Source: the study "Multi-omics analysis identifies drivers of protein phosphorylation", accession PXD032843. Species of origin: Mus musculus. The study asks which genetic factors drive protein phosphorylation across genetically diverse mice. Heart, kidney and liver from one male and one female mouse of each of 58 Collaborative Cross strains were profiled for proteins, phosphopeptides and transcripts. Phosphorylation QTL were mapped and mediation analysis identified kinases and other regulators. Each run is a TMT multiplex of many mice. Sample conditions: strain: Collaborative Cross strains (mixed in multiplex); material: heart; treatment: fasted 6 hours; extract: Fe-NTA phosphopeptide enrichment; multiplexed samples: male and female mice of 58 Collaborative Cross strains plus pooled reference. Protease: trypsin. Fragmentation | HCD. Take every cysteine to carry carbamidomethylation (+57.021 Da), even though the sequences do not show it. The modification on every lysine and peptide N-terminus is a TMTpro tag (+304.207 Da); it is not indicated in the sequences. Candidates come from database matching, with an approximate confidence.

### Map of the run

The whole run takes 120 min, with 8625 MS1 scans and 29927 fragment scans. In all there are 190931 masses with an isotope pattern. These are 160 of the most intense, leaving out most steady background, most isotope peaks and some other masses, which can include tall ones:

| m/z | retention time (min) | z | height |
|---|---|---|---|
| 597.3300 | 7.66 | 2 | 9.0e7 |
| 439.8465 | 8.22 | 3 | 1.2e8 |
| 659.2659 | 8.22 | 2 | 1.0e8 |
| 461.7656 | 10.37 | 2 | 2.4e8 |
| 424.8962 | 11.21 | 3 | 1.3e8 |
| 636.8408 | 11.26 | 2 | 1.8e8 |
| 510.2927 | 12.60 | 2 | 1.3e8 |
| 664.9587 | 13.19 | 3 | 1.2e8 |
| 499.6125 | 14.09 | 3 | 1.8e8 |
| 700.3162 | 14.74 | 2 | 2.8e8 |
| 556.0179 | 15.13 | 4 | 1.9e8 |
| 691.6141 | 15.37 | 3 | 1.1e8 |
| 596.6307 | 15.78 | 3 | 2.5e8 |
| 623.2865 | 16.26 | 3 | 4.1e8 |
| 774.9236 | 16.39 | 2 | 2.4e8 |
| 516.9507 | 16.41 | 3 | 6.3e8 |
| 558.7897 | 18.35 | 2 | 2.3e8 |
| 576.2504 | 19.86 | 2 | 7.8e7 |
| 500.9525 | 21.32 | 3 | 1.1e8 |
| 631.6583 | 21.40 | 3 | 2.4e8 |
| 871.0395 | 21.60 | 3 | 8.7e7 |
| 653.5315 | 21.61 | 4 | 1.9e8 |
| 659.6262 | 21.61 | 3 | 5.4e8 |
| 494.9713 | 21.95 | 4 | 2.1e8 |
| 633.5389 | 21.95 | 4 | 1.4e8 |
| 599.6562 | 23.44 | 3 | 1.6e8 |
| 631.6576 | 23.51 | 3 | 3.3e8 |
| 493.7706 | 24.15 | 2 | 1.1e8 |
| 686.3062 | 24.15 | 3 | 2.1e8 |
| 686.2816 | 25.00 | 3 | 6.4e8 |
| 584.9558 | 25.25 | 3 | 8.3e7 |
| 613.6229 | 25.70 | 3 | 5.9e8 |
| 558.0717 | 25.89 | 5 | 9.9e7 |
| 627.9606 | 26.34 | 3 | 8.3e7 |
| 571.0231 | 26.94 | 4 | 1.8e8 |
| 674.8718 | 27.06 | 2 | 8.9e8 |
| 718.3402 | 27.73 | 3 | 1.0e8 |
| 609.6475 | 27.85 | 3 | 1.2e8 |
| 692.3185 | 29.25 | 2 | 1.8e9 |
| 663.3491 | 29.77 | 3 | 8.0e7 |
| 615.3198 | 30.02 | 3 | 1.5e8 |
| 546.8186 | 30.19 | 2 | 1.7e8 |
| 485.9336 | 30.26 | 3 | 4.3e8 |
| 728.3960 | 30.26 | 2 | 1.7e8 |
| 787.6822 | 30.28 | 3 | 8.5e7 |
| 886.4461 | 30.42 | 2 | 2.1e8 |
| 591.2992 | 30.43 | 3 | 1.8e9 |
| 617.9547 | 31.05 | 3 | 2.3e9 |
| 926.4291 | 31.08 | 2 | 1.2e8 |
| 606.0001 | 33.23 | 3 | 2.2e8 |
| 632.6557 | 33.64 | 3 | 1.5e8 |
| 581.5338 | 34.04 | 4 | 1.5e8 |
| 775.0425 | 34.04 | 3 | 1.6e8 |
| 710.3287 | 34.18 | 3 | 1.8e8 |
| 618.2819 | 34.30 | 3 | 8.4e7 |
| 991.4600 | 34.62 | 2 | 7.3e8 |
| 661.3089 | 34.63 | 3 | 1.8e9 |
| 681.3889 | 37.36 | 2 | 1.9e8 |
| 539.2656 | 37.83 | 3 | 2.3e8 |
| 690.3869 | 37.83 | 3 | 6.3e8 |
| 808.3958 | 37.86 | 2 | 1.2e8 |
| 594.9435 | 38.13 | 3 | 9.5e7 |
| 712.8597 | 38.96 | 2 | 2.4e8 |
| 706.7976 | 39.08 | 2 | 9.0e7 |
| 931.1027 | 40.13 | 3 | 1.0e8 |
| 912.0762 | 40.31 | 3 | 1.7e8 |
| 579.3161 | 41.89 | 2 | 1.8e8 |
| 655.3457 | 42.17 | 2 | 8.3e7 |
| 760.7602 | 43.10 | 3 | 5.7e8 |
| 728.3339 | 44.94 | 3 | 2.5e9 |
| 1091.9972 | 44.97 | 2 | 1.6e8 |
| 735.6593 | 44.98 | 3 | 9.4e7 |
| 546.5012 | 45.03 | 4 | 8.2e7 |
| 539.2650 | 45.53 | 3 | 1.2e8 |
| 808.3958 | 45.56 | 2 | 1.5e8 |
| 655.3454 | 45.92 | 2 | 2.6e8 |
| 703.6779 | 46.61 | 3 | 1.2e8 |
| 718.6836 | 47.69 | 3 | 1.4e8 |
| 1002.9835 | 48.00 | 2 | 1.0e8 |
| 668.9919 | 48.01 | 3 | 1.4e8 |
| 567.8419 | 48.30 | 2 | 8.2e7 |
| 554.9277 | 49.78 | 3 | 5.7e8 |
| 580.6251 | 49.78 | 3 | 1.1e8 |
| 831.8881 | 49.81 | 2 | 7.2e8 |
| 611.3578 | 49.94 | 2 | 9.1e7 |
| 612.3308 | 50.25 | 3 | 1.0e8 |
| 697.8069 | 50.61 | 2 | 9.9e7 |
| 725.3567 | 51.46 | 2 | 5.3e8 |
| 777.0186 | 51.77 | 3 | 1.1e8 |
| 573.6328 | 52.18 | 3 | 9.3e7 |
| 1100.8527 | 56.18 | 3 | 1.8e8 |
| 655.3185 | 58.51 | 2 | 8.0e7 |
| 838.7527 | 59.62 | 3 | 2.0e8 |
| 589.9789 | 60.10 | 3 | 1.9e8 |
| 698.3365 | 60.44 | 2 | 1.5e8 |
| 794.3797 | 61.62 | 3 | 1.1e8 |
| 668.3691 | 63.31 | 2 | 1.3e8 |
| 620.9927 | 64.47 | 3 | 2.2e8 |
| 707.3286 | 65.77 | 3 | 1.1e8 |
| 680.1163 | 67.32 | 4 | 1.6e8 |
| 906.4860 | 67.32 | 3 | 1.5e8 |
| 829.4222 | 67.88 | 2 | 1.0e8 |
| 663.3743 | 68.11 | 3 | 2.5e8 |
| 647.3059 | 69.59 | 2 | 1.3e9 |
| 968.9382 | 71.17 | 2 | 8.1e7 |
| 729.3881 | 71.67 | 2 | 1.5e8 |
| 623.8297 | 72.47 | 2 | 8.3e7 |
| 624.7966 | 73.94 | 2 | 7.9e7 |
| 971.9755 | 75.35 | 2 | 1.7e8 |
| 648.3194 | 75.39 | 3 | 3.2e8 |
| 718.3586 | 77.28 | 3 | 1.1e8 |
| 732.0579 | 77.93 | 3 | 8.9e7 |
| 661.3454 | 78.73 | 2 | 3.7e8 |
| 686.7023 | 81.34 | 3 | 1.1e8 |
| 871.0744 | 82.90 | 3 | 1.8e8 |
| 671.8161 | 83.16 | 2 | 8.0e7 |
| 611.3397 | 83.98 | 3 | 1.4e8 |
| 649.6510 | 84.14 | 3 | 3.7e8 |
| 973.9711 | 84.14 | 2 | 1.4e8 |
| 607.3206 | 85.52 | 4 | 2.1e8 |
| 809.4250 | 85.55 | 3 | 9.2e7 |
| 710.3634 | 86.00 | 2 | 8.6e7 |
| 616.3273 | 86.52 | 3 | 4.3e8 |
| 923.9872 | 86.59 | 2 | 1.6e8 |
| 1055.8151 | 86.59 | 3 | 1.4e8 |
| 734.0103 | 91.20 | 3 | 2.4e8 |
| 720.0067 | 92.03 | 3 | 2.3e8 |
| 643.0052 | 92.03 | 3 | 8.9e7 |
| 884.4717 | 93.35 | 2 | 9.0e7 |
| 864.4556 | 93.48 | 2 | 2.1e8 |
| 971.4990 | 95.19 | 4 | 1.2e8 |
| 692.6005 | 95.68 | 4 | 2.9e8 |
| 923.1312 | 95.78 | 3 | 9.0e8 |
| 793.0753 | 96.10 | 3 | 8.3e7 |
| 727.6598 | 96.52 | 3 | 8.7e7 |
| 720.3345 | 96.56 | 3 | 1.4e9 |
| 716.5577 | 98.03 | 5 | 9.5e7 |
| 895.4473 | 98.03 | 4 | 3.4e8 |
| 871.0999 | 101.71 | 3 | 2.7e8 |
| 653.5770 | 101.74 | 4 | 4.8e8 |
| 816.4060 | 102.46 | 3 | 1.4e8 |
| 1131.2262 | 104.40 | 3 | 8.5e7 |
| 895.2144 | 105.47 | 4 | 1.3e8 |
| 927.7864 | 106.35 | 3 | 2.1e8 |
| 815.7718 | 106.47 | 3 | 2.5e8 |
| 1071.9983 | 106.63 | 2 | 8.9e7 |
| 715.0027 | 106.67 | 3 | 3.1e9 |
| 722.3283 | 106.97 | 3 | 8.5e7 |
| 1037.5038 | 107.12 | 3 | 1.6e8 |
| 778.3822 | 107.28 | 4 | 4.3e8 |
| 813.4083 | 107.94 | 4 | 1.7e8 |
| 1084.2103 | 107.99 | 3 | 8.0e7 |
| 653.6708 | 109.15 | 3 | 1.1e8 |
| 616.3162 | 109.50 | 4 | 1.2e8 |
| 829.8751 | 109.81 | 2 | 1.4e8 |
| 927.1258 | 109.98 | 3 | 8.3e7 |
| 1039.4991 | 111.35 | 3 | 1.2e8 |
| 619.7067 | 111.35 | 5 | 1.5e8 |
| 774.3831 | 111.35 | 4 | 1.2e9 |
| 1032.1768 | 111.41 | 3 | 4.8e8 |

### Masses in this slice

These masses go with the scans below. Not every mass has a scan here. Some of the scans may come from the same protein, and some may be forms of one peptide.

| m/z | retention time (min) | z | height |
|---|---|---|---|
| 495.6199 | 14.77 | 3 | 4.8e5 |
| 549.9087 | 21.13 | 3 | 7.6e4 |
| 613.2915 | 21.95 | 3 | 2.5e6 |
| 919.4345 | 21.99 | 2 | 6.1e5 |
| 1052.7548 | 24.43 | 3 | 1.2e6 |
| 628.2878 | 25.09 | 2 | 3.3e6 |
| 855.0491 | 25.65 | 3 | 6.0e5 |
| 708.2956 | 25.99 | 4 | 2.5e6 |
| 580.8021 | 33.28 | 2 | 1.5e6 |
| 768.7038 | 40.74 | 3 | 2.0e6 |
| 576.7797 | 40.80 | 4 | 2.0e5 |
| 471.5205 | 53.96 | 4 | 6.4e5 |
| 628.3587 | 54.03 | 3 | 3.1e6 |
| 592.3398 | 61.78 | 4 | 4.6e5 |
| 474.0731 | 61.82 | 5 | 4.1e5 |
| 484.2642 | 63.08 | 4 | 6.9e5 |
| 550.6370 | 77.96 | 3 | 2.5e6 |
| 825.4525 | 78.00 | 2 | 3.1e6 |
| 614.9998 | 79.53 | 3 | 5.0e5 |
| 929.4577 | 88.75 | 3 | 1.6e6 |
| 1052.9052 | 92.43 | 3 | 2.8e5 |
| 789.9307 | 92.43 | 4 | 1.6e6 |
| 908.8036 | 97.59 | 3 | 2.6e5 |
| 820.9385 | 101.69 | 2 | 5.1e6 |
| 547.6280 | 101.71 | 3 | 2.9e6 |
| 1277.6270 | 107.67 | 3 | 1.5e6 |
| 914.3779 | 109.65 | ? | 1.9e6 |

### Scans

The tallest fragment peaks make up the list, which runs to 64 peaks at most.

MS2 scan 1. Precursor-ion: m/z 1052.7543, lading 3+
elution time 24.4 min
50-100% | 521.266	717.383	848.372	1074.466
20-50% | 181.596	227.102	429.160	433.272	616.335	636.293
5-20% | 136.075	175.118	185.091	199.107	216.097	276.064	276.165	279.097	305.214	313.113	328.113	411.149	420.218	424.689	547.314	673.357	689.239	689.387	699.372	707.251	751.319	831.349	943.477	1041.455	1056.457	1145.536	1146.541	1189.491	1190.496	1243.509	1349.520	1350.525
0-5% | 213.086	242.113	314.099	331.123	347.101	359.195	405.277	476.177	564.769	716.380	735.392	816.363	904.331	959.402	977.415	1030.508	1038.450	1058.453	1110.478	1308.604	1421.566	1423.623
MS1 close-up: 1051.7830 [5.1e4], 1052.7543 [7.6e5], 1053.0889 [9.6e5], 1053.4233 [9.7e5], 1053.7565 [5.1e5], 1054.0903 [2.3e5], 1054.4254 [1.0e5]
Possible identities: {"QNS(ph)TPESDYDNTACDPEPDDTGSTR": "70%", "QNST(ph)PESDYDNTACDPEPDDTGSTR": "25%"}
Too few site-determining ions to place the modification firmly.
Source protein: ARF GTPase-activating protein GIT2 (Git2, Q9JLQ2)
Interpreted peaks (top candidate): 136.075 [imm(Y)] | 175.118 [y1] | 185.091 [int(DP-28)] | 199.107 [int(TP)] | 213.086 [int(DP)] | 216.097 [int(NT)] | 227.102 [int(PE)] | 276.064 [int(CD)] | 276.165 [y2] | 279.097 [int(DY)] | 305.214 [intact tag] | 313.113 [int(DNT-18)] | 328.113 [int(PDD)] | 331.123 [int(DNT)] | 347.101 [int(ACD)] | 405.277 [a1] | 420.218 [y4] | 424.689 [y8^2+] | 429.160 [int(PESD)] | 433.272 [b1] | 521.266 [y5] | 547.314 [b2] | 616.335 [b3-98] | 636.293 [y6] | 707.251 [int(PESDYD)] | 717.383 [b4-98] | 751.319 [y7] | 831.349 [y8-17] | 848.372 [y8] | 943.477 [b6-98] | 959.402 [y9-18] | 977.415 [y9] | 1030.508 [b7-98] | 1041.455 [b6] | 1056.457 [y10-18] | 1074.466 [y10] | 1110.478 [b7-18] | 1145.536 [b8-98] | 1146.541 [b8-98 M+1] | 1189.491 [y11] | 1190.496 [y11 M+1] | 1243.509 [b8] | 1308.604 [b9-98] | 1349.520 [y12] | 1350.525 [y12 M+1] | 1423.623 [b10-98]

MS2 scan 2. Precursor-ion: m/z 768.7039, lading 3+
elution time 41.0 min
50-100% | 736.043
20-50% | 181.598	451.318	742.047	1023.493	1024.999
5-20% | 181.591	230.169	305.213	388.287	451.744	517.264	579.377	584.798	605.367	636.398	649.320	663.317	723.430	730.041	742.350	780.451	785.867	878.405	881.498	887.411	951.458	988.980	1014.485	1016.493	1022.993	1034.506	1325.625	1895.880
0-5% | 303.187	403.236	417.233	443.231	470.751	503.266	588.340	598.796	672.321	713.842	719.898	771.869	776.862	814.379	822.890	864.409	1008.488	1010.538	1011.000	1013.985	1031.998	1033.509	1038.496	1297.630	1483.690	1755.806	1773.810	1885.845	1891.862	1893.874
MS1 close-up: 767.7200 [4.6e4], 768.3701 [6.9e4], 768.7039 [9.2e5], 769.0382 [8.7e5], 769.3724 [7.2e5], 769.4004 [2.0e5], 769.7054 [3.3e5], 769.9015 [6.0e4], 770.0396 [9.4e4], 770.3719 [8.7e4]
Possible identities: {"GSRPMS(ph)MYETGSGQK": "99%"}
Source protein: ARF GTPase-activating protein GIT2 (Git2, Q9JLQ2)
Interpreted peaks: 303.187 [b3^2+] | 305.213 [intact tag] | 417.233 [b5^2+] | 451.318 [y1] | 451.744 [b6-98^2+] | 517.264 [b7-98^2+] | 579.377 [y2] | 588.340 [b3-17] | 598.796 [b8-98^2+] | 605.367 [b3] | 636.398 [y3] | 663.317 [b9-98^2+] | 713.842 [b10-98^2+] | 723.430 [y4] | 736.043 [precursor-98^3+] | 742.350 [b11-98^2+] | 780.451 [y5] | 785.867 [b12-98^2+] | 814.379 [b13-98^2+] | 878.405 [b14-98^2+] | 881.498 [y6] | 1010.538 [y7] | 1325.625 [b9-98] | 1483.690 [b11-98] | 1755.806 [b14-98]

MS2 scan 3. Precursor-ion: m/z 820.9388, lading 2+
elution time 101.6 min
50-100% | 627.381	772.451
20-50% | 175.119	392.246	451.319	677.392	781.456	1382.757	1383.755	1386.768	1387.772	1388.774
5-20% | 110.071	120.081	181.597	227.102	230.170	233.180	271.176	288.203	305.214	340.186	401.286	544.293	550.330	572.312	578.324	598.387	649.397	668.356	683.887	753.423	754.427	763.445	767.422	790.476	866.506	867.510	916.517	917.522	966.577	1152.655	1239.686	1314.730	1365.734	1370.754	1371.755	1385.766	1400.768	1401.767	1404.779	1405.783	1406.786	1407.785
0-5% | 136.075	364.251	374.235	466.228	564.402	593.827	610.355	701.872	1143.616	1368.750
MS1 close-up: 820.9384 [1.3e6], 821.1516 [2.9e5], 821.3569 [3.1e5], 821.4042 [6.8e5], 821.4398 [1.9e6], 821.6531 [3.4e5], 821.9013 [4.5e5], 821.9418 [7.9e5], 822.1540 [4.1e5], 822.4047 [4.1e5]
Possible identities: {"SWVIGS(ph)PEILR": "99%"}
Source protein: Microtubule-associated serine/threonine-protein kinase 2 (Mast2, Q60592)
Interpreted peaks: 175.119 [y1] | 271.176 [y2-17] | 288.203 [y2] | 305.214 [intact tag] | 340.186 [int(PEI)] | 364.251 [a1] | 392.246 [b1] | 401.286 [y3] | 550.330 [a2] | 578.324 [b2] | 610.355 [y5-17] | 627.381 [y5] | 649.397 [a3] | 677.392 [b3] | 753.423 [y7-98] | 790.476 [b4] | 866.506 [y8-98] | 916.517 [b6-98]

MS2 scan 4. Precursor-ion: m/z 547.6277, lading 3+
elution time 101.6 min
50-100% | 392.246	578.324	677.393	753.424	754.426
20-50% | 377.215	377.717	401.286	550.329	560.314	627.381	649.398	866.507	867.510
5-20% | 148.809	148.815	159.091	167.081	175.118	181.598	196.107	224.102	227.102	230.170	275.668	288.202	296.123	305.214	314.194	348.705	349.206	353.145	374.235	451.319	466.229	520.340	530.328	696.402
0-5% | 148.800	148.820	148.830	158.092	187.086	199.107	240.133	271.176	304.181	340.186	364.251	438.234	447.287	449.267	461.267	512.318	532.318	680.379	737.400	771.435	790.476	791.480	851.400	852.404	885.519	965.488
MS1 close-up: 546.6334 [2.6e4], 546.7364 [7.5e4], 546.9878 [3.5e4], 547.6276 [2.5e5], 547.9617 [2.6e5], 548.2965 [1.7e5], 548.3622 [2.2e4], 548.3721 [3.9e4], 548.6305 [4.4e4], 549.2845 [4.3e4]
The same neutral mass as scan 3, in a different charge state and at about the same time. The peaks in common include scan 3's b1, b2, b3, b4, y1, y2, y3 and y5.
Possible identities: {"SWVIGS(ph)PEILR": "99%"}
Source protein: Microtubule-associated serine/threonine-protein kinase 2 (Mast2, Q60592)
Interpreted peaks: 158.092 [y1-17] | 159.091 [imm(W)] | 175.118 [y1] | 199.107 [int(PE-28)] | 227.102 [int(PE)] | 271.176 [y2-17] | 288.202 [y2] | 305.214 [intact tag] | 314.194 [y5^2+] | 340.186 [int(PEI)] | 348.705 [y6-98^2+] | 364.251 [a1] | 377.215 [y7-98^2+] | 392.246 [b1] | 401.286 [y3] | 512.318 [y4-18] | 530.328 [y4] | 550.329 [a2] | 560.314 [b2-18] | 578.324 [b2] | 627.381 [y5] | 649.398 [a3] | 677.393 [b3] | 696.402 [y6-98] | 753.424 [y7-98] | 790.476 [b4] | 851.400 [y7] | 866.507 [y8-98]

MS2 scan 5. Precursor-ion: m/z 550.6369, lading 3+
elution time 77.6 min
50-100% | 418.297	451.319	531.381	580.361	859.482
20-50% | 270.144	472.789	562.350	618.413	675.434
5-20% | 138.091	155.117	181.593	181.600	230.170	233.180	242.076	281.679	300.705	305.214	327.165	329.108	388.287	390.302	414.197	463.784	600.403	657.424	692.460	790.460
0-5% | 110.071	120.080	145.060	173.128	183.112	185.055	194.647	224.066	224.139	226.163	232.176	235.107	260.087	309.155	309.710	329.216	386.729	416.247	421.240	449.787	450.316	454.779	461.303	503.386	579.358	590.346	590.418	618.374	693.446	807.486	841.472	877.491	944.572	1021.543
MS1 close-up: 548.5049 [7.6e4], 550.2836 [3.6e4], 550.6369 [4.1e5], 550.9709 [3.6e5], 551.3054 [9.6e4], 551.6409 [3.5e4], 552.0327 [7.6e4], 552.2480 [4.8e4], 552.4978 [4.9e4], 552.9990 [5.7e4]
Possible identities: {"LLSGDS(ph)IEK": "99%"}
Source protein: Microtubule-associated serine/threonine-protein kinase 2 (Mast2, Q60592)
Interpreted peaks: 145.060 [int(SG)] | 226.163 [y1^2+] | 242.076 [int(SGD-18)] | 260.087 [int(SGD)] | 281.679 [y2-18^2+] | 305.214 [intact tag] | 390.302 [a1] | 418.297 [b1] | 451.319 [y1] | 503.386 [a2] | 531.381 [b2] | 562.350 [y2-18] | 580.361 [y2] | 590.418 [a3] | 600.403 [b3-18] | 618.413 [b3] | 657.424 [b4-18] | 675.434 [b4] | 693.446 [y3] | 790.460 [b5] | 859.482 [b6-98] | 877.491 [y5-98] | 1021.543 [y7-98]

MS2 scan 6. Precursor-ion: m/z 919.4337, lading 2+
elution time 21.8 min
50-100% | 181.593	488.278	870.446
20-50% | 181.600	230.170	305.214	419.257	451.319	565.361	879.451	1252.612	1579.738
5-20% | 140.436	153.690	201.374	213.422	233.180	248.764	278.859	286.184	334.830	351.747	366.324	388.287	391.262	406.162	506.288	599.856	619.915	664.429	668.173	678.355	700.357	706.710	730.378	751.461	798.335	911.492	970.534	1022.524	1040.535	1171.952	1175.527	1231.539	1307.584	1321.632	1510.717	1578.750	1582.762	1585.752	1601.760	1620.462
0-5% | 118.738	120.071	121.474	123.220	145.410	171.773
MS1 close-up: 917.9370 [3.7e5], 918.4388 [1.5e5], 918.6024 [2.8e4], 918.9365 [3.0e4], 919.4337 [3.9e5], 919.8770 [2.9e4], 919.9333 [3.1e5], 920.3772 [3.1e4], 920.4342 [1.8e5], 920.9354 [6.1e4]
Possible identities: {"NS(ph)PDECSVNK": "99%"}
Source protein: Transcriptional regulator ERG (Erg, P81270)
Interpreted peaks: 305.214 [intact tag] | 391.262 [a1] | 419.257 [b1] | 451.319 [y1] | 488.278 [b2-98] | 565.361 [y2] | 664.429 [y3] | 700.357 [b4-98] | 751.461 [y4] | 798.335 [b4] | 870.446 [precursor-98^2+] | 911.492 [y5] | 1022.524 [y6-18] | 1040.535 [y6] | 1175.527 [b8-98] | 1252.612 [y8] | 1321.632 [y9-98]

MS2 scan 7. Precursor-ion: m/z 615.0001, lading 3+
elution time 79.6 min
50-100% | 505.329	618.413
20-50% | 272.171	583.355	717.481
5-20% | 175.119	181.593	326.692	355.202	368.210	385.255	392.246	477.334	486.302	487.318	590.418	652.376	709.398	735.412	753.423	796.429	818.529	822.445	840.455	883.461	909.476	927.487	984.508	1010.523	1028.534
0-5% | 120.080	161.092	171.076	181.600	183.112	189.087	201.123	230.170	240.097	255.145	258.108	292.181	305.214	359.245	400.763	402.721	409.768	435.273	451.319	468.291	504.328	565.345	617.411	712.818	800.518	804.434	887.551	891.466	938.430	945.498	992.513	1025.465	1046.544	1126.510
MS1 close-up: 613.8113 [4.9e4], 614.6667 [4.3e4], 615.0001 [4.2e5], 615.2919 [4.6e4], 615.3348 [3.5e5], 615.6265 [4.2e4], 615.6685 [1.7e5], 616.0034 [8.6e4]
Possible identities: {"SLIVTSSTS(ph)PTLPR": "99%"}
Source protein: Microtubule-associated serine/threonine-protein kinase 2 (Mast2, Q60592)
Interpreted peaks: 161.092 [int(TS-28)] | 171.076 [int(TS-18)] | 175.119 [y1] | 183.112 [int(VT-18)] | 189.087 [int(TS)] | 201.123 [int(VT)] | 255.145 [y2-17] | 272.171 [y2] | 292.181 [y5^2+] | 305.214 [intact tag] | 326.692 [y6-98^2+] | 385.255 [y3] | 392.246 [b1] | 468.291 [y4-18] | 477.334 [a2] | 486.302 [y4] | 487.318 [b2-18] | 505.329 [b2] | 565.345 [y5-18] | 583.355 [y5] | 590.418 [a3] | 618.413 [b3] | 652.376 [y6-98] | 717.481 [b4] | 753.423 [y7-98] | 800.518 [b5-18] | 818.529 [b5] | 840.455 [y8-98] | 887.551 [b6-18] | 927.487 [y9-98] | 938.430 [y8] | 1025.465 [y9] | 1028.534 [y10-98] | 1126.510 [y10]

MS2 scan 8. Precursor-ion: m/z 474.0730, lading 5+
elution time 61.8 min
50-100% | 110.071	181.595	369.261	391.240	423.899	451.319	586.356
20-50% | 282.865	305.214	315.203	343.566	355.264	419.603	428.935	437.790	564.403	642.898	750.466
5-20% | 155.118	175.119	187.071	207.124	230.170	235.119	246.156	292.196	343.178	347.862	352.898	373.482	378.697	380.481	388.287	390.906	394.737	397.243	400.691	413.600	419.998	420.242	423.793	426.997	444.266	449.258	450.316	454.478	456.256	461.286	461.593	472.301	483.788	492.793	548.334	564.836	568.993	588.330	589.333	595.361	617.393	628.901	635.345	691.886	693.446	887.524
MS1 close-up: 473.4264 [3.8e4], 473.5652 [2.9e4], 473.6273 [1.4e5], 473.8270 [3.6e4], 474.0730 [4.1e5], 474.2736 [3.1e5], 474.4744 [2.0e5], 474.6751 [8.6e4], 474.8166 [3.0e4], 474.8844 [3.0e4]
Possible identities: {"KHS(ph)LDLPHGELK": "99%"}
Source protein: Microtubule-associated serine/threonine-protein kinase 2 (Mast2, Q60592)
Interpreted peaks: 110.071 [imm(H)] | 187.071 [int(GE)] | 207.124 [int(PH-28)] | 235.119 [int(PH)] | 292.196 [b2^3+] | 305.214 [intact tag] | 347.862 [b3^3+] | 369.261 [b1^2+] | 423.899 [b5^3+] | 437.790 [b2^2+] | 444.266 [y5^2+] | 451.319 [y1] | 454.478 [precursor-98^5+] | 461.593 [b6^3+] | 472.301 [b3-98^2+] | 483.788 [y6-18^2+] | 492.793 [y6^2+] | 564.403 [y2] | 586.356 [b5-98^2+] | 635.345 [b5^2+] | 642.898 [b6-98^2+] | 691.886 [b6^2+] | 693.446 [y3] | 750.466 [y4] | 887.524 [y5]

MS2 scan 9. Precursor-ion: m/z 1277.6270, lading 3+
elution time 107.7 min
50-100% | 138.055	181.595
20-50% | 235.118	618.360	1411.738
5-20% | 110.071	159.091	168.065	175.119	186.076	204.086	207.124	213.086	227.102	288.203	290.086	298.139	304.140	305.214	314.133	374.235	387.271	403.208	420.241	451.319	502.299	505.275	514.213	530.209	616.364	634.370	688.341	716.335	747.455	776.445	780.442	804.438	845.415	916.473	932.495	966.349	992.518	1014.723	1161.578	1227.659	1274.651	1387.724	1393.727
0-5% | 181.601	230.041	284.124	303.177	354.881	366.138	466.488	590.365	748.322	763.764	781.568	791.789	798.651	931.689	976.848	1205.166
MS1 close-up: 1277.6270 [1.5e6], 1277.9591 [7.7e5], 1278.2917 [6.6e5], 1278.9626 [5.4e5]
Possible identities: {"S(ph)MLWQGDGLLPDTAEPHSVPSPTLPSTEDVIR isolated at M+1": "90%"}
Source protein: ARF GTPase-activating protein GIT2 (Git2, Q9JLQ2)
Interpreted peaks: 110.071 [imm(H)] | 159.091 [imm(W)] | 175.119 [y1] | 288.203 [y2] | 298.139 [int(AEP)] | 305.214 [intact tag] | 314.133 [int(PDT)] | 387.271 [y3] | 502.299 [y4] | 505.275 [b2-98] | 514.213 [int(PDTAE)] | 530.209 [int(PSTED)] | 618.360 [b3-98] | 688.341 [a3] | 716.335 [b3] | 804.438 [b4-98] | 916.473 [y8] | 932.495 [b5-98] | 1227.659 [y11] | 1274.651 [b9-98] | 1387.724 [b10-98] | 1393.727 [y13-18] | 1411.738 [y13]

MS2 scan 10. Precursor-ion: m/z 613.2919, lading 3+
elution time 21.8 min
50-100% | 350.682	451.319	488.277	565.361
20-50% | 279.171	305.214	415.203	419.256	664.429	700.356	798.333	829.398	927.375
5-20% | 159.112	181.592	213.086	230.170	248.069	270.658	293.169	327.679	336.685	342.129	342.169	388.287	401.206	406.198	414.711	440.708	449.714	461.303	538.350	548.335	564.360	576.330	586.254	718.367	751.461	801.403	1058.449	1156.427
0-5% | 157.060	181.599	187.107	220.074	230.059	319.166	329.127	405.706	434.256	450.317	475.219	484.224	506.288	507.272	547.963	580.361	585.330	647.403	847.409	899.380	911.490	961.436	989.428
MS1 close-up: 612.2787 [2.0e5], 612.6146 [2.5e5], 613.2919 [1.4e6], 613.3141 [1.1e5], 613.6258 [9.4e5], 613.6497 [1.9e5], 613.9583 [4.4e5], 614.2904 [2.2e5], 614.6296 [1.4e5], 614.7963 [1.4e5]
The same neutral mass as scan 6, in a different charge state and at about the same time. Shared peaks include scan 6's b1, b4, y1, y2, y3, y4 and y5.
Possible identities: {"NS(ph)PDECSVNK": "99%"}
Source protein: Transcriptional regulator ERG (Erg, P81270)
Interpreted peaks: 159.112 [int(SV-28)] | 187.107 [int(SV)] | 213.086 [int(PD)] | 220.074 [int(CS-28)] | 230.059 [int(CS-18)] | 248.069 [int(CS)] | 305.214 [intact tag] | 342.129 [int(PDE)] | 419.256 [b1] | 451.319 [y1] | 488.277 [b2-98] | 548.335 [y2-17] | 565.361 [y2] | 585.330 [b3-98] | 586.254 [b2] | 647.403 [y3-17] | 664.429 [y3] | 700.356 [b4-98] | 751.461 [y4] | 798.333 [b4] | 829.398 [b5-98] | 899.380 [a5] | 911.490 [y5] | 927.375 [b5] | 989.428 [b6-98] | 1156.427 [b7-18]

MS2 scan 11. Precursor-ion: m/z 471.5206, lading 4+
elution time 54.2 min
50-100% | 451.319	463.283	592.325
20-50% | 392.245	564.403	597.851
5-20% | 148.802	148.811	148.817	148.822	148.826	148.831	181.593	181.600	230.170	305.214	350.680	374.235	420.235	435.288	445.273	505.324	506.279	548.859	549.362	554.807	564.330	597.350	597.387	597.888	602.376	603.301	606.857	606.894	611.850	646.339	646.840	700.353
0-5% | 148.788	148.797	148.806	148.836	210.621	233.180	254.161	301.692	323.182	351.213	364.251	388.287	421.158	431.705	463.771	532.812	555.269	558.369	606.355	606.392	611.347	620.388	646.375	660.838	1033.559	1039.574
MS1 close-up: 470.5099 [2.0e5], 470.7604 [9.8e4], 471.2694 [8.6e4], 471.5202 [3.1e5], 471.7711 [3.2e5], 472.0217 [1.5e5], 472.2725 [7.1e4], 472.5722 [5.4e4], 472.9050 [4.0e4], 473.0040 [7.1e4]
Possible identities: {"SAEPPRS(ph)PLLK": "99%"}
Source protein: Microtubule-associated serine/threonine-protein kinase 2 (Mast2, Q60592) (or a close relative)
Interpreted peaks: 254.161 [int(PR)] | 305.214 [intact tag] | 351.213 [int(PPR)] | 364.251 [a1] | 392.245 [b1] | 421.158 [int(PRS(ph))] | 435.288 [a2] | 445.273 [b2-18] | 451.319 [y1] | 463.283 [b2] | 506.279 [b7-98^2+] | 548.859 [y7-98^2+] | 554.807 [b8-98^2+] | 555.269 [b7^2+] | 564.330 [a3] | 564.403 [y2] | 592.325 [b3] | 597.387 [y8-98^2+] | 597.851 [y7^2+] | 597.888 [y8-98^2+ M+1] | 611.347 [b9-98^2+] | 646.375 [y8^2+]

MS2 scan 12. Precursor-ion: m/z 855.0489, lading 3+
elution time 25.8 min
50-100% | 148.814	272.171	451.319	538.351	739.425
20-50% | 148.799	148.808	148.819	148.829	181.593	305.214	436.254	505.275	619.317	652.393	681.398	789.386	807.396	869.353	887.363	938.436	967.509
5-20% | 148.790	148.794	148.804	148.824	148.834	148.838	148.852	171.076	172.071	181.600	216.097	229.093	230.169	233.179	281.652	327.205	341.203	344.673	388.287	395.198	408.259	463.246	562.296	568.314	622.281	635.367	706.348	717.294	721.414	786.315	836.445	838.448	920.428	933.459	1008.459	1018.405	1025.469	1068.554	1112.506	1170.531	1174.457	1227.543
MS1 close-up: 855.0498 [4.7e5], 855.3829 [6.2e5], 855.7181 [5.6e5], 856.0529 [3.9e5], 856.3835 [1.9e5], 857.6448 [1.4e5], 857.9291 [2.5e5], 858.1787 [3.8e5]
Possible identities: {"MS(ph)GGSTMSSGGGNTNNSNSK": "99%"}
Source protein: LIM domain-binding protein 1 (Ldb1, P70662)
Interpreted peaks: 172.071 [int(GN)] | 216.097 [int(NT)] | 229.093 [int(NN)] | 305.214 [intact tag] | 408.259 [a1] | 436.254 [b1] | 451.319 [y1] | 505.275 [b2-98] | 538.351 [y2] | 562.296 [b3-98] | 619.317 [b4-98] | 635.367 [y3-17] | 652.393 [y3] | 706.348 [b5-98] | 717.294 [b4] | 721.414 [y4-18] | 739.425 [y4] | 786.315 [b5-18] | 807.396 [b6-98] | 836.445 [y5-17] | 887.363 [b6-18] | 938.436 [b7-98] | 967.509 [y6] | 1018.405 [b7-18] | 1025.469 [b8-98] | 1068.554 [y7] | 1112.506 [b9-98]

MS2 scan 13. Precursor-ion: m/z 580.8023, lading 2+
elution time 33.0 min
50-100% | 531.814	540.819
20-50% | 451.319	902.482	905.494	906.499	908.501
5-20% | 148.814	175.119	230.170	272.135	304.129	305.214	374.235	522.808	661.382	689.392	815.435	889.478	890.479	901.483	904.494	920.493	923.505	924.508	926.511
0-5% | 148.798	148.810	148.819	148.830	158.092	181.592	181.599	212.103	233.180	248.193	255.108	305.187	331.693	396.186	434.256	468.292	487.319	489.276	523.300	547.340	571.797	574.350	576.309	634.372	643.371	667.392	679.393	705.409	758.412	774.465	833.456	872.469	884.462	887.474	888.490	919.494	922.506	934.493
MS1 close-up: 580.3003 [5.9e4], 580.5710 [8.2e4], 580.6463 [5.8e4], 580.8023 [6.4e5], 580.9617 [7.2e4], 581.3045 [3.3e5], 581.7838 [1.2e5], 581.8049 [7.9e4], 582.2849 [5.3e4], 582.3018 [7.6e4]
Possible identities: {"S(ph)LSSLNR": "95%"}
Source protein: Microtubule-associated serine/threonine-protein kinase 2 (Mast2, Q60592) (or a close relative)
Interpreted peaks: 158.092 [y1-17] | 175.119 [y1] | 272.135 [y2-17] | 305.214 [intact tag] | 487.319 [b2-98] | 489.276 [y4] | 531.814 [precursor-98^2+] | 571.797 [precursor-18^2+] | 574.350 [b3-98] | 576.309 [y5] | 661.382 [b4-98] | 689.392 [y6] | 774.465 [b5-98]

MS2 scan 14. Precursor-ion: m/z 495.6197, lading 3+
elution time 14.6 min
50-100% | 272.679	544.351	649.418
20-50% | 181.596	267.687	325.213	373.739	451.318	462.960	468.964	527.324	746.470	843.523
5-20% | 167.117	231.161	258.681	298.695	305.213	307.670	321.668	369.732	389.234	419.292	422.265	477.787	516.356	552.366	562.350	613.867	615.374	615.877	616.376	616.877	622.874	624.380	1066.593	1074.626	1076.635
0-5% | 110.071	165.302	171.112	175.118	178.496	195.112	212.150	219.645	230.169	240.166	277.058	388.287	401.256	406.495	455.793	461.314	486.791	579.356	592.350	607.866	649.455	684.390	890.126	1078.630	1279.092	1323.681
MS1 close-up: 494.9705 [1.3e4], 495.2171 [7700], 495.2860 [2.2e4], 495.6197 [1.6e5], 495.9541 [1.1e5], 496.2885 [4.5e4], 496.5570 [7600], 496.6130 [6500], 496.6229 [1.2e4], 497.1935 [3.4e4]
Possible identities: {"RT(ph)PPPTK": "99%"}
Source protein: Microtubule-associated serine/threonine-protein kinase 2 (Mast2, Q60592)
Interpreted peaks: 167.117 [int(PP-28)] | 195.112 [int(PP)] | 231.161 [b1^2+] | 272.679 [b2-98^2+] | 305.213 [intact tag] | 321.668 [b2^2+] | 325.213 [y3^2+] | 369.732 [b4-98^2+] | 373.739 [y4^2+] | 422.265 [y5^2+] | 451.318 [y1] | 461.314 [b1] | 462.960 [precursor-98^3+] | 544.351 [b2-98] | 552.366 [y2] | 649.418 [y3] | 746.470 [y4] | 843.523 [y5]

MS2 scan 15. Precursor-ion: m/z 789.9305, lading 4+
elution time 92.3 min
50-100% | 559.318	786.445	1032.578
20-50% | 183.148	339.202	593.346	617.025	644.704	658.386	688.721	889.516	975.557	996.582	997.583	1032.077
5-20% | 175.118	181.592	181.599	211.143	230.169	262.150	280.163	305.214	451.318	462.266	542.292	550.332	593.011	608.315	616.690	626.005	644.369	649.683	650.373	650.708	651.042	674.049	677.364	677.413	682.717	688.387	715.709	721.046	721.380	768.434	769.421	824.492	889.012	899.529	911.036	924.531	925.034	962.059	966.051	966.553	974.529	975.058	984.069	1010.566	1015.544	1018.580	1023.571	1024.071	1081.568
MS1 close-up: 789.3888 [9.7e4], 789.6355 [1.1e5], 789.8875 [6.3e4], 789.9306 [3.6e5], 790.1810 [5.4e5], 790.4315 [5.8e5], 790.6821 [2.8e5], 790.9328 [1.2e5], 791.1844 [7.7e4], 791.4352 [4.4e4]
Possible identities: {"KLS(ph)RPQAFEEATNPLQVPSLSR": "99%"}
Source protein: a variant or close relative of Microtubule-associated serine/threonine-protein kinase 2 (Mast2, Q60592)
Interpreted peaks: 175.118 [y1] | 262.150 [y2] | 280.163 [y5^2+] | 305.214 [intact tag] | 339.202 [int(PLQ)] | 462.266 [y4] | 542.292 [y5-17] | 559.318 [y5] | 658.386 [y6] | 721.046 [b13^3+] | 721.380 [b13^3+ M+1] | 768.434 [y7-18] | 769.421 [y7-17] | 786.445 [y7] | 824.492 [b9-98^2+] | 889.012 [b10-98^2+] | 889.516 [b10-98^2+ M+1] | 899.529 [y8] | 924.531 [b11-98^2+] | 925.034 [b11-98^2+ M+1] | 975.058 [b12-98^2+] | 996.582 [y9] | 997.583 [y9 M+1] | 1032.077 [b13-98^2+]

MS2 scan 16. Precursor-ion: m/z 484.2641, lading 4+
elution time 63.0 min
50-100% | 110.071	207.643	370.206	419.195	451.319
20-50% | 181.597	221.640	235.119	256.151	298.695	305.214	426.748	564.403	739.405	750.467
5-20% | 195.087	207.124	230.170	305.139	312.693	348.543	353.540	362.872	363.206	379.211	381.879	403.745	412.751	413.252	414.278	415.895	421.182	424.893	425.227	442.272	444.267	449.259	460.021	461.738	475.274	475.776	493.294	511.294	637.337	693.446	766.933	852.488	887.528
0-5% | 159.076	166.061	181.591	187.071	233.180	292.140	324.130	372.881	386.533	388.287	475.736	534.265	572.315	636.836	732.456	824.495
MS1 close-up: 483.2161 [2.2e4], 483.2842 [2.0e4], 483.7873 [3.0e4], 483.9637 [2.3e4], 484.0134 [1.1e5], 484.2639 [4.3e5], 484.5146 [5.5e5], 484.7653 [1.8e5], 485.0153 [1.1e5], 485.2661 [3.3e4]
Relative to scan 8, this peptide measures about 432.30 Da lighter. Recurring here: scan 8's y1, y2, y3, y4, y5 and y5^2+. Shifted by that mass, divided by the ion's charge: scan 8's b2^2+ to 221.640 (b1^2+ here), b5^2+ to 419.195 (b4^2+ here), b6^2+ to 475.736 (b5^2+ here).
Possible identities: {"HS(ph)LDLPHGELK": "99%"}
Source protein: Microtubule-associated serine/threonine-protein kinase 2 (Mast2, Q60592)
Interpreted peaks: 110.071 [imm(H)] | 159.076 [int(GE-28)] | 187.071 [int(GE)] | 195.087 [int(HG)] | 207.124 [int(PH-28)] | 221.640 [b1^2+] | 235.119 [int(PH)] | 256.151 [b2-98^2+] | 292.140 [int(PHG)] | 305.139 [b2^2+] | 305.214 [intact tag] | 312.693 [b3-98^2+] | 324.130 [int(HGE)] | 370.206 [b4-98^2+] | 414.278 [a1] | 419.195 [b4^2+] | 421.182 [int(PHGE)] | 426.748 [b5-98^2+] | 442.272 [b1] | 444.267 [y5^2+] | 451.319 [y1] | 475.274 [b6-98^2+] | 475.736 [b5^2+] | 475.776 [b6-98^2+ M+1] | 511.294 [b2-98] | 534.265 [int(PHGEL)] | 564.403 [y2] | 572.315 [b8-98^2+] | 636.836 [b9-98^2+] | 637.337 [b9-98^2+ M+1] | 693.446 [y3] | 732.456 [y4-18] | 739.405 [b4-98] | 750.467 [y4] | 852.488 [b5-98] | 887.528 [y5]

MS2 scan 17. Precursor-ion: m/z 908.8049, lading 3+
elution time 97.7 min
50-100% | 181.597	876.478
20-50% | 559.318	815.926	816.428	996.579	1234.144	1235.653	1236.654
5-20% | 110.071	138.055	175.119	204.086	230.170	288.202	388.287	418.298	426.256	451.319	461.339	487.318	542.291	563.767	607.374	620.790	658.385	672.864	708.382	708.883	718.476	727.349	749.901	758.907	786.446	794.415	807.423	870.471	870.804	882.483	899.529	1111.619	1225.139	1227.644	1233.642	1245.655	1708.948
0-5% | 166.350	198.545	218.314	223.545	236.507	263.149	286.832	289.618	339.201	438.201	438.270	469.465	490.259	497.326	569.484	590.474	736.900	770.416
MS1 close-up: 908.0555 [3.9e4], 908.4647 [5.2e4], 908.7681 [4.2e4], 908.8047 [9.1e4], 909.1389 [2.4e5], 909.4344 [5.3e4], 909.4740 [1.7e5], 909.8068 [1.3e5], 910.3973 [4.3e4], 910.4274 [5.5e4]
Against scan 15, the neutral mass is about 432.30 Da lighter. Shared peaks include scan 15's y1, y5, y6, y7, y8 and y9.
Possible identities: {"LS(ph)RPQAFEEATNPLQVPSLSR": "98%"}
Source protein: a variant or close relative of Microtubule-associated serine/threonine-protein kinase 2 (Mast2, Q60592)
Interpreted peaks: 175.119 [y1] | 339.201 [int(PLQ)] | 418.298 [b1] | 438.270 [int(PLQV)] | 487.318 [b2-98] | 542.291 [y5-17] | 559.318 [y5] | 658.385 [y6] | 672.864 [b9-98^2+] | 708.382 [b10-98^2+] | 708.883 [b10-98^2+ M+1] | 758.907 [b11-98^2+] | 786.446 [y7] | 815.926 [b12-98^2+] | 816.428 [b12-98^2+ M+1] | 899.529 [y8] | 996.579 [y9]

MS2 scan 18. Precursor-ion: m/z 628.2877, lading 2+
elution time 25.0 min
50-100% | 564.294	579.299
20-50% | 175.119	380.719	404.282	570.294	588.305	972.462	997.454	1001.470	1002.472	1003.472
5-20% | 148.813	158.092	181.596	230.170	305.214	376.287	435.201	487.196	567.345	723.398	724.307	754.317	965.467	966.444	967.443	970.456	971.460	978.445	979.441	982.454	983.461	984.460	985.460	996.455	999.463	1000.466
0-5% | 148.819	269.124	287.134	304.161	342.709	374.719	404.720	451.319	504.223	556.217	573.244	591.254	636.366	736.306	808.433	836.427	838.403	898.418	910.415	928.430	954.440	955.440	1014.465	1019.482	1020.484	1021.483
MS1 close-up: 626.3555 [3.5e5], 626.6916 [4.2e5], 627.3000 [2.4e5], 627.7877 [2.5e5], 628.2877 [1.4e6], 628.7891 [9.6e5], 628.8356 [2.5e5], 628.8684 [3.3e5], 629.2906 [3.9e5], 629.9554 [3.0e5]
Possible identities: {"VYSS(ph)MER": "75%", "VYS(ph)SMER": "20%"}
Too few site-determining ions to place the modification firmly.
Source protein: Microtubule-associated serine/threonine-protein kinase 2 (Mast2, Q60592)
Interpreted peaks (top candidate): 158.092 [y1-17] | 175.119 [y1] | 287.134 [y2-17] | 304.161 [y2] | 305.214 [intact tag] | 376.287 [a1] | 404.282 [b1] | 435.201 [y3] | 504.223 [y4-98] | 567.345 [b2] | 579.299 [precursor-98^2+] | 591.254 [y5-98] | 636.366 [b3-18] | 723.398 [b4-98] | 754.317 [y6-98]

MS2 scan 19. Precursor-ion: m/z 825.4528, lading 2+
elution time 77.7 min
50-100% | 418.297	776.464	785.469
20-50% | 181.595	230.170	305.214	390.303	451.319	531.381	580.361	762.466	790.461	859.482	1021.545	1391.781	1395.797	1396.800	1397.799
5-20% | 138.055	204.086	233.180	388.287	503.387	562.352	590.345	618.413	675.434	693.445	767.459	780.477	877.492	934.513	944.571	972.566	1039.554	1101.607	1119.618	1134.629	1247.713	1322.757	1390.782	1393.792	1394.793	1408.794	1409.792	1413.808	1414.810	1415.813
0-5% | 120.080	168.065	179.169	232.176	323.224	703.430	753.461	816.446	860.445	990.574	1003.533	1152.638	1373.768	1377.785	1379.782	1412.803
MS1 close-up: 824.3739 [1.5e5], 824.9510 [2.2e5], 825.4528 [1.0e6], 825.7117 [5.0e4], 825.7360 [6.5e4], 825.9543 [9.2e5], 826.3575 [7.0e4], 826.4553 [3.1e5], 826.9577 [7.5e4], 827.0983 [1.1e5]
The same neutral mass as scan 5, at another charge and at about the same time. Shared peaks include scan 5's b1, b2, b3, b4, b5, y1, y2 and y3.
Possible identities: {"LLSGDS(ph)IEK": "99%"}
Source protein: Microtubule-associated serine/threonine-protein kinase 2 (Mast2, Q60592)
Interpreted peaks: 305.214 [intact tag] | 390.303 [a1] | 418.297 [b1] | 451.319 [y1] | 503.387 [a2] | 531.381 [b2] | 562.352 [y2-18] | 580.361 [y2] | 618.413 [b3] | 675.434 [b4] | 693.445 [y3] | 762.466 [y4-98] | 776.464 [precursor-98^2+] | 790.461 [b5] | 816.446 [precursor-18^2+] | 859.482 [b6-98] | 860.445 [y4] | 877.492 [y5-98] | 934.513 [y6-98] | 972.566 [b7-98] | 1021.545 [y7-98] | 1101.607 [b8-98] | 1134.629 [y8-98]

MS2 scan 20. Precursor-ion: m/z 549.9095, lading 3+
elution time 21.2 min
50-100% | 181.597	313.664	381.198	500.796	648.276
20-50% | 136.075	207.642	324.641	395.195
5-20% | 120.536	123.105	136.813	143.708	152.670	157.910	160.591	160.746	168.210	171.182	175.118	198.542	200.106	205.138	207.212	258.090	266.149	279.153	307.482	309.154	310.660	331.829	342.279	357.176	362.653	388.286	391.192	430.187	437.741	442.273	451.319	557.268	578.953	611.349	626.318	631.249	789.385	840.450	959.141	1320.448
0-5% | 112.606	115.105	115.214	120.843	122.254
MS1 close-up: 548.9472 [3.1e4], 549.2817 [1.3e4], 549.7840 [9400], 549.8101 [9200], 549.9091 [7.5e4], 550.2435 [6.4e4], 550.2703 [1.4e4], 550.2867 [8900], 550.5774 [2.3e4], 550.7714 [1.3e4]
Possible identities: {"HDS(ph)YIPCSER": "99%"}
Source protein: ARF GTPase-activating protein GIT2 (Git2, Q9JLQ2)
Interpreted peaks: 136.075 [imm(Y)] | 175.118 [y1] | 279.153 [b2^2+] | 313.664 [b3-98^2+] | 324.641 [y5^2+] | 362.653 [b3^2+] | 391.192 [y3] | 395.195 [b4-98^2+] | 442.273 [b1] | 626.318 [b3-98] | 631.249 [y5-17] | 648.276 [y5] | 789.385 [b4-98]

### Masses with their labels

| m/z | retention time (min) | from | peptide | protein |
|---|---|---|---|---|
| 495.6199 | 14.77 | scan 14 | RT(ph)PPPTK | Mast2 |
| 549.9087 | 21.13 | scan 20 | HDS(ph)YIPCSER | Git2 |
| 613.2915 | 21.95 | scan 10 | NS(ph)PDECSVNK | Erg |
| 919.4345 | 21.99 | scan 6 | NS(ph)PDECSVNK | Erg |
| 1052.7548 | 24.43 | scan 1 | QNS(ph)TPESDYDNTACDPEPDDTGSTR (site uncertain) | Git2 |
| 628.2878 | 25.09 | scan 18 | VYSS(ph)MER (site uncertain) | Mast2 |
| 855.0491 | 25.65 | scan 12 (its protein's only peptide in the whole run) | MS(ph)GGSTMSSGGGNTNNSNSK | Ldb1 (rests on one peptide) |
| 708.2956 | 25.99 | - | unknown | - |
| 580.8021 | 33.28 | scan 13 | S(ph)LSSLNR | Mast2 (or a close relative) |
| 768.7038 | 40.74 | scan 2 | GSRPMS(ph)MYETGSGQK | Git2 |
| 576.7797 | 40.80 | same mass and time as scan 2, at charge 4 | GSRPMS(ph)MYETGSGQK | Git2 |
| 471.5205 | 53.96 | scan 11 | SAEPPRS(ph)PLLK | Mast2 (or a close relative) |
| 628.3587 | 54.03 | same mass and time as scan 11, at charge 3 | SAEPPRS(ph)PLLK | Mast2 (or a close relative) |
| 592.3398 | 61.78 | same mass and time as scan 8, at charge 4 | KHS(ph)LDLPHGELK | Mast2 |
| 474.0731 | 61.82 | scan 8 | KHS(ph)LDLPHGELK | Mast2 |
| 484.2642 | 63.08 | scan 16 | HS(ph)LDLPHGELK | Mast2 |
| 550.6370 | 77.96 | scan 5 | LLSGDS(ph)IEK | Mast2 |
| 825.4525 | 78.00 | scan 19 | LLSGDS(ph)IEK | Mast2 |
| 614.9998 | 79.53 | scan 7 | SLIVTSSTS(ph)PTLPR | Mast2 |
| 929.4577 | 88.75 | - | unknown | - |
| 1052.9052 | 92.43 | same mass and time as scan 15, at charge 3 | KLS(ph)RPQAFEEATNPLQVPSLSR | a variant or close relative of Mast2 |
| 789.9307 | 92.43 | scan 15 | KLS(ph)RPQAFEEATNPLQVPSLSR | a variant or close relative of Mast2 |
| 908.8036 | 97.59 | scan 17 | LS(ph)RPQAFEEATNPLQVPSLSR | a variant or close relative of Mast2 |
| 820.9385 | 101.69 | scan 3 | SWVIGS(ph)PEILR | Mast2 |
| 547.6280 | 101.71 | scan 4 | SWVIGS(ph)PEILR | Mast2 |
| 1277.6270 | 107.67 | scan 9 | S(ph)MLWQGDGLLPDTAEPHSVPSPTLPSTEDVIR isolated at M+1 | Git2 |
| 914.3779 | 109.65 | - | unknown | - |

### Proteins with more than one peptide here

- Scans 1, 2, 9 and 20: 4 peptides of ARF GTPase-activating protein GIT2 (Git2, Q9JLQ2). These scans cover residues 458-472, 533-557, 563-594 and 615-624 of its 708 residues.
- Scans 3, 4, 5, 7, 8, 11, 13, 14, 15, 16, 17, 18 and 19: 11 peptides of Microtubule-associated serine/threonine-protein kinase 2 (Mast2, Q60592) or of its close relatives.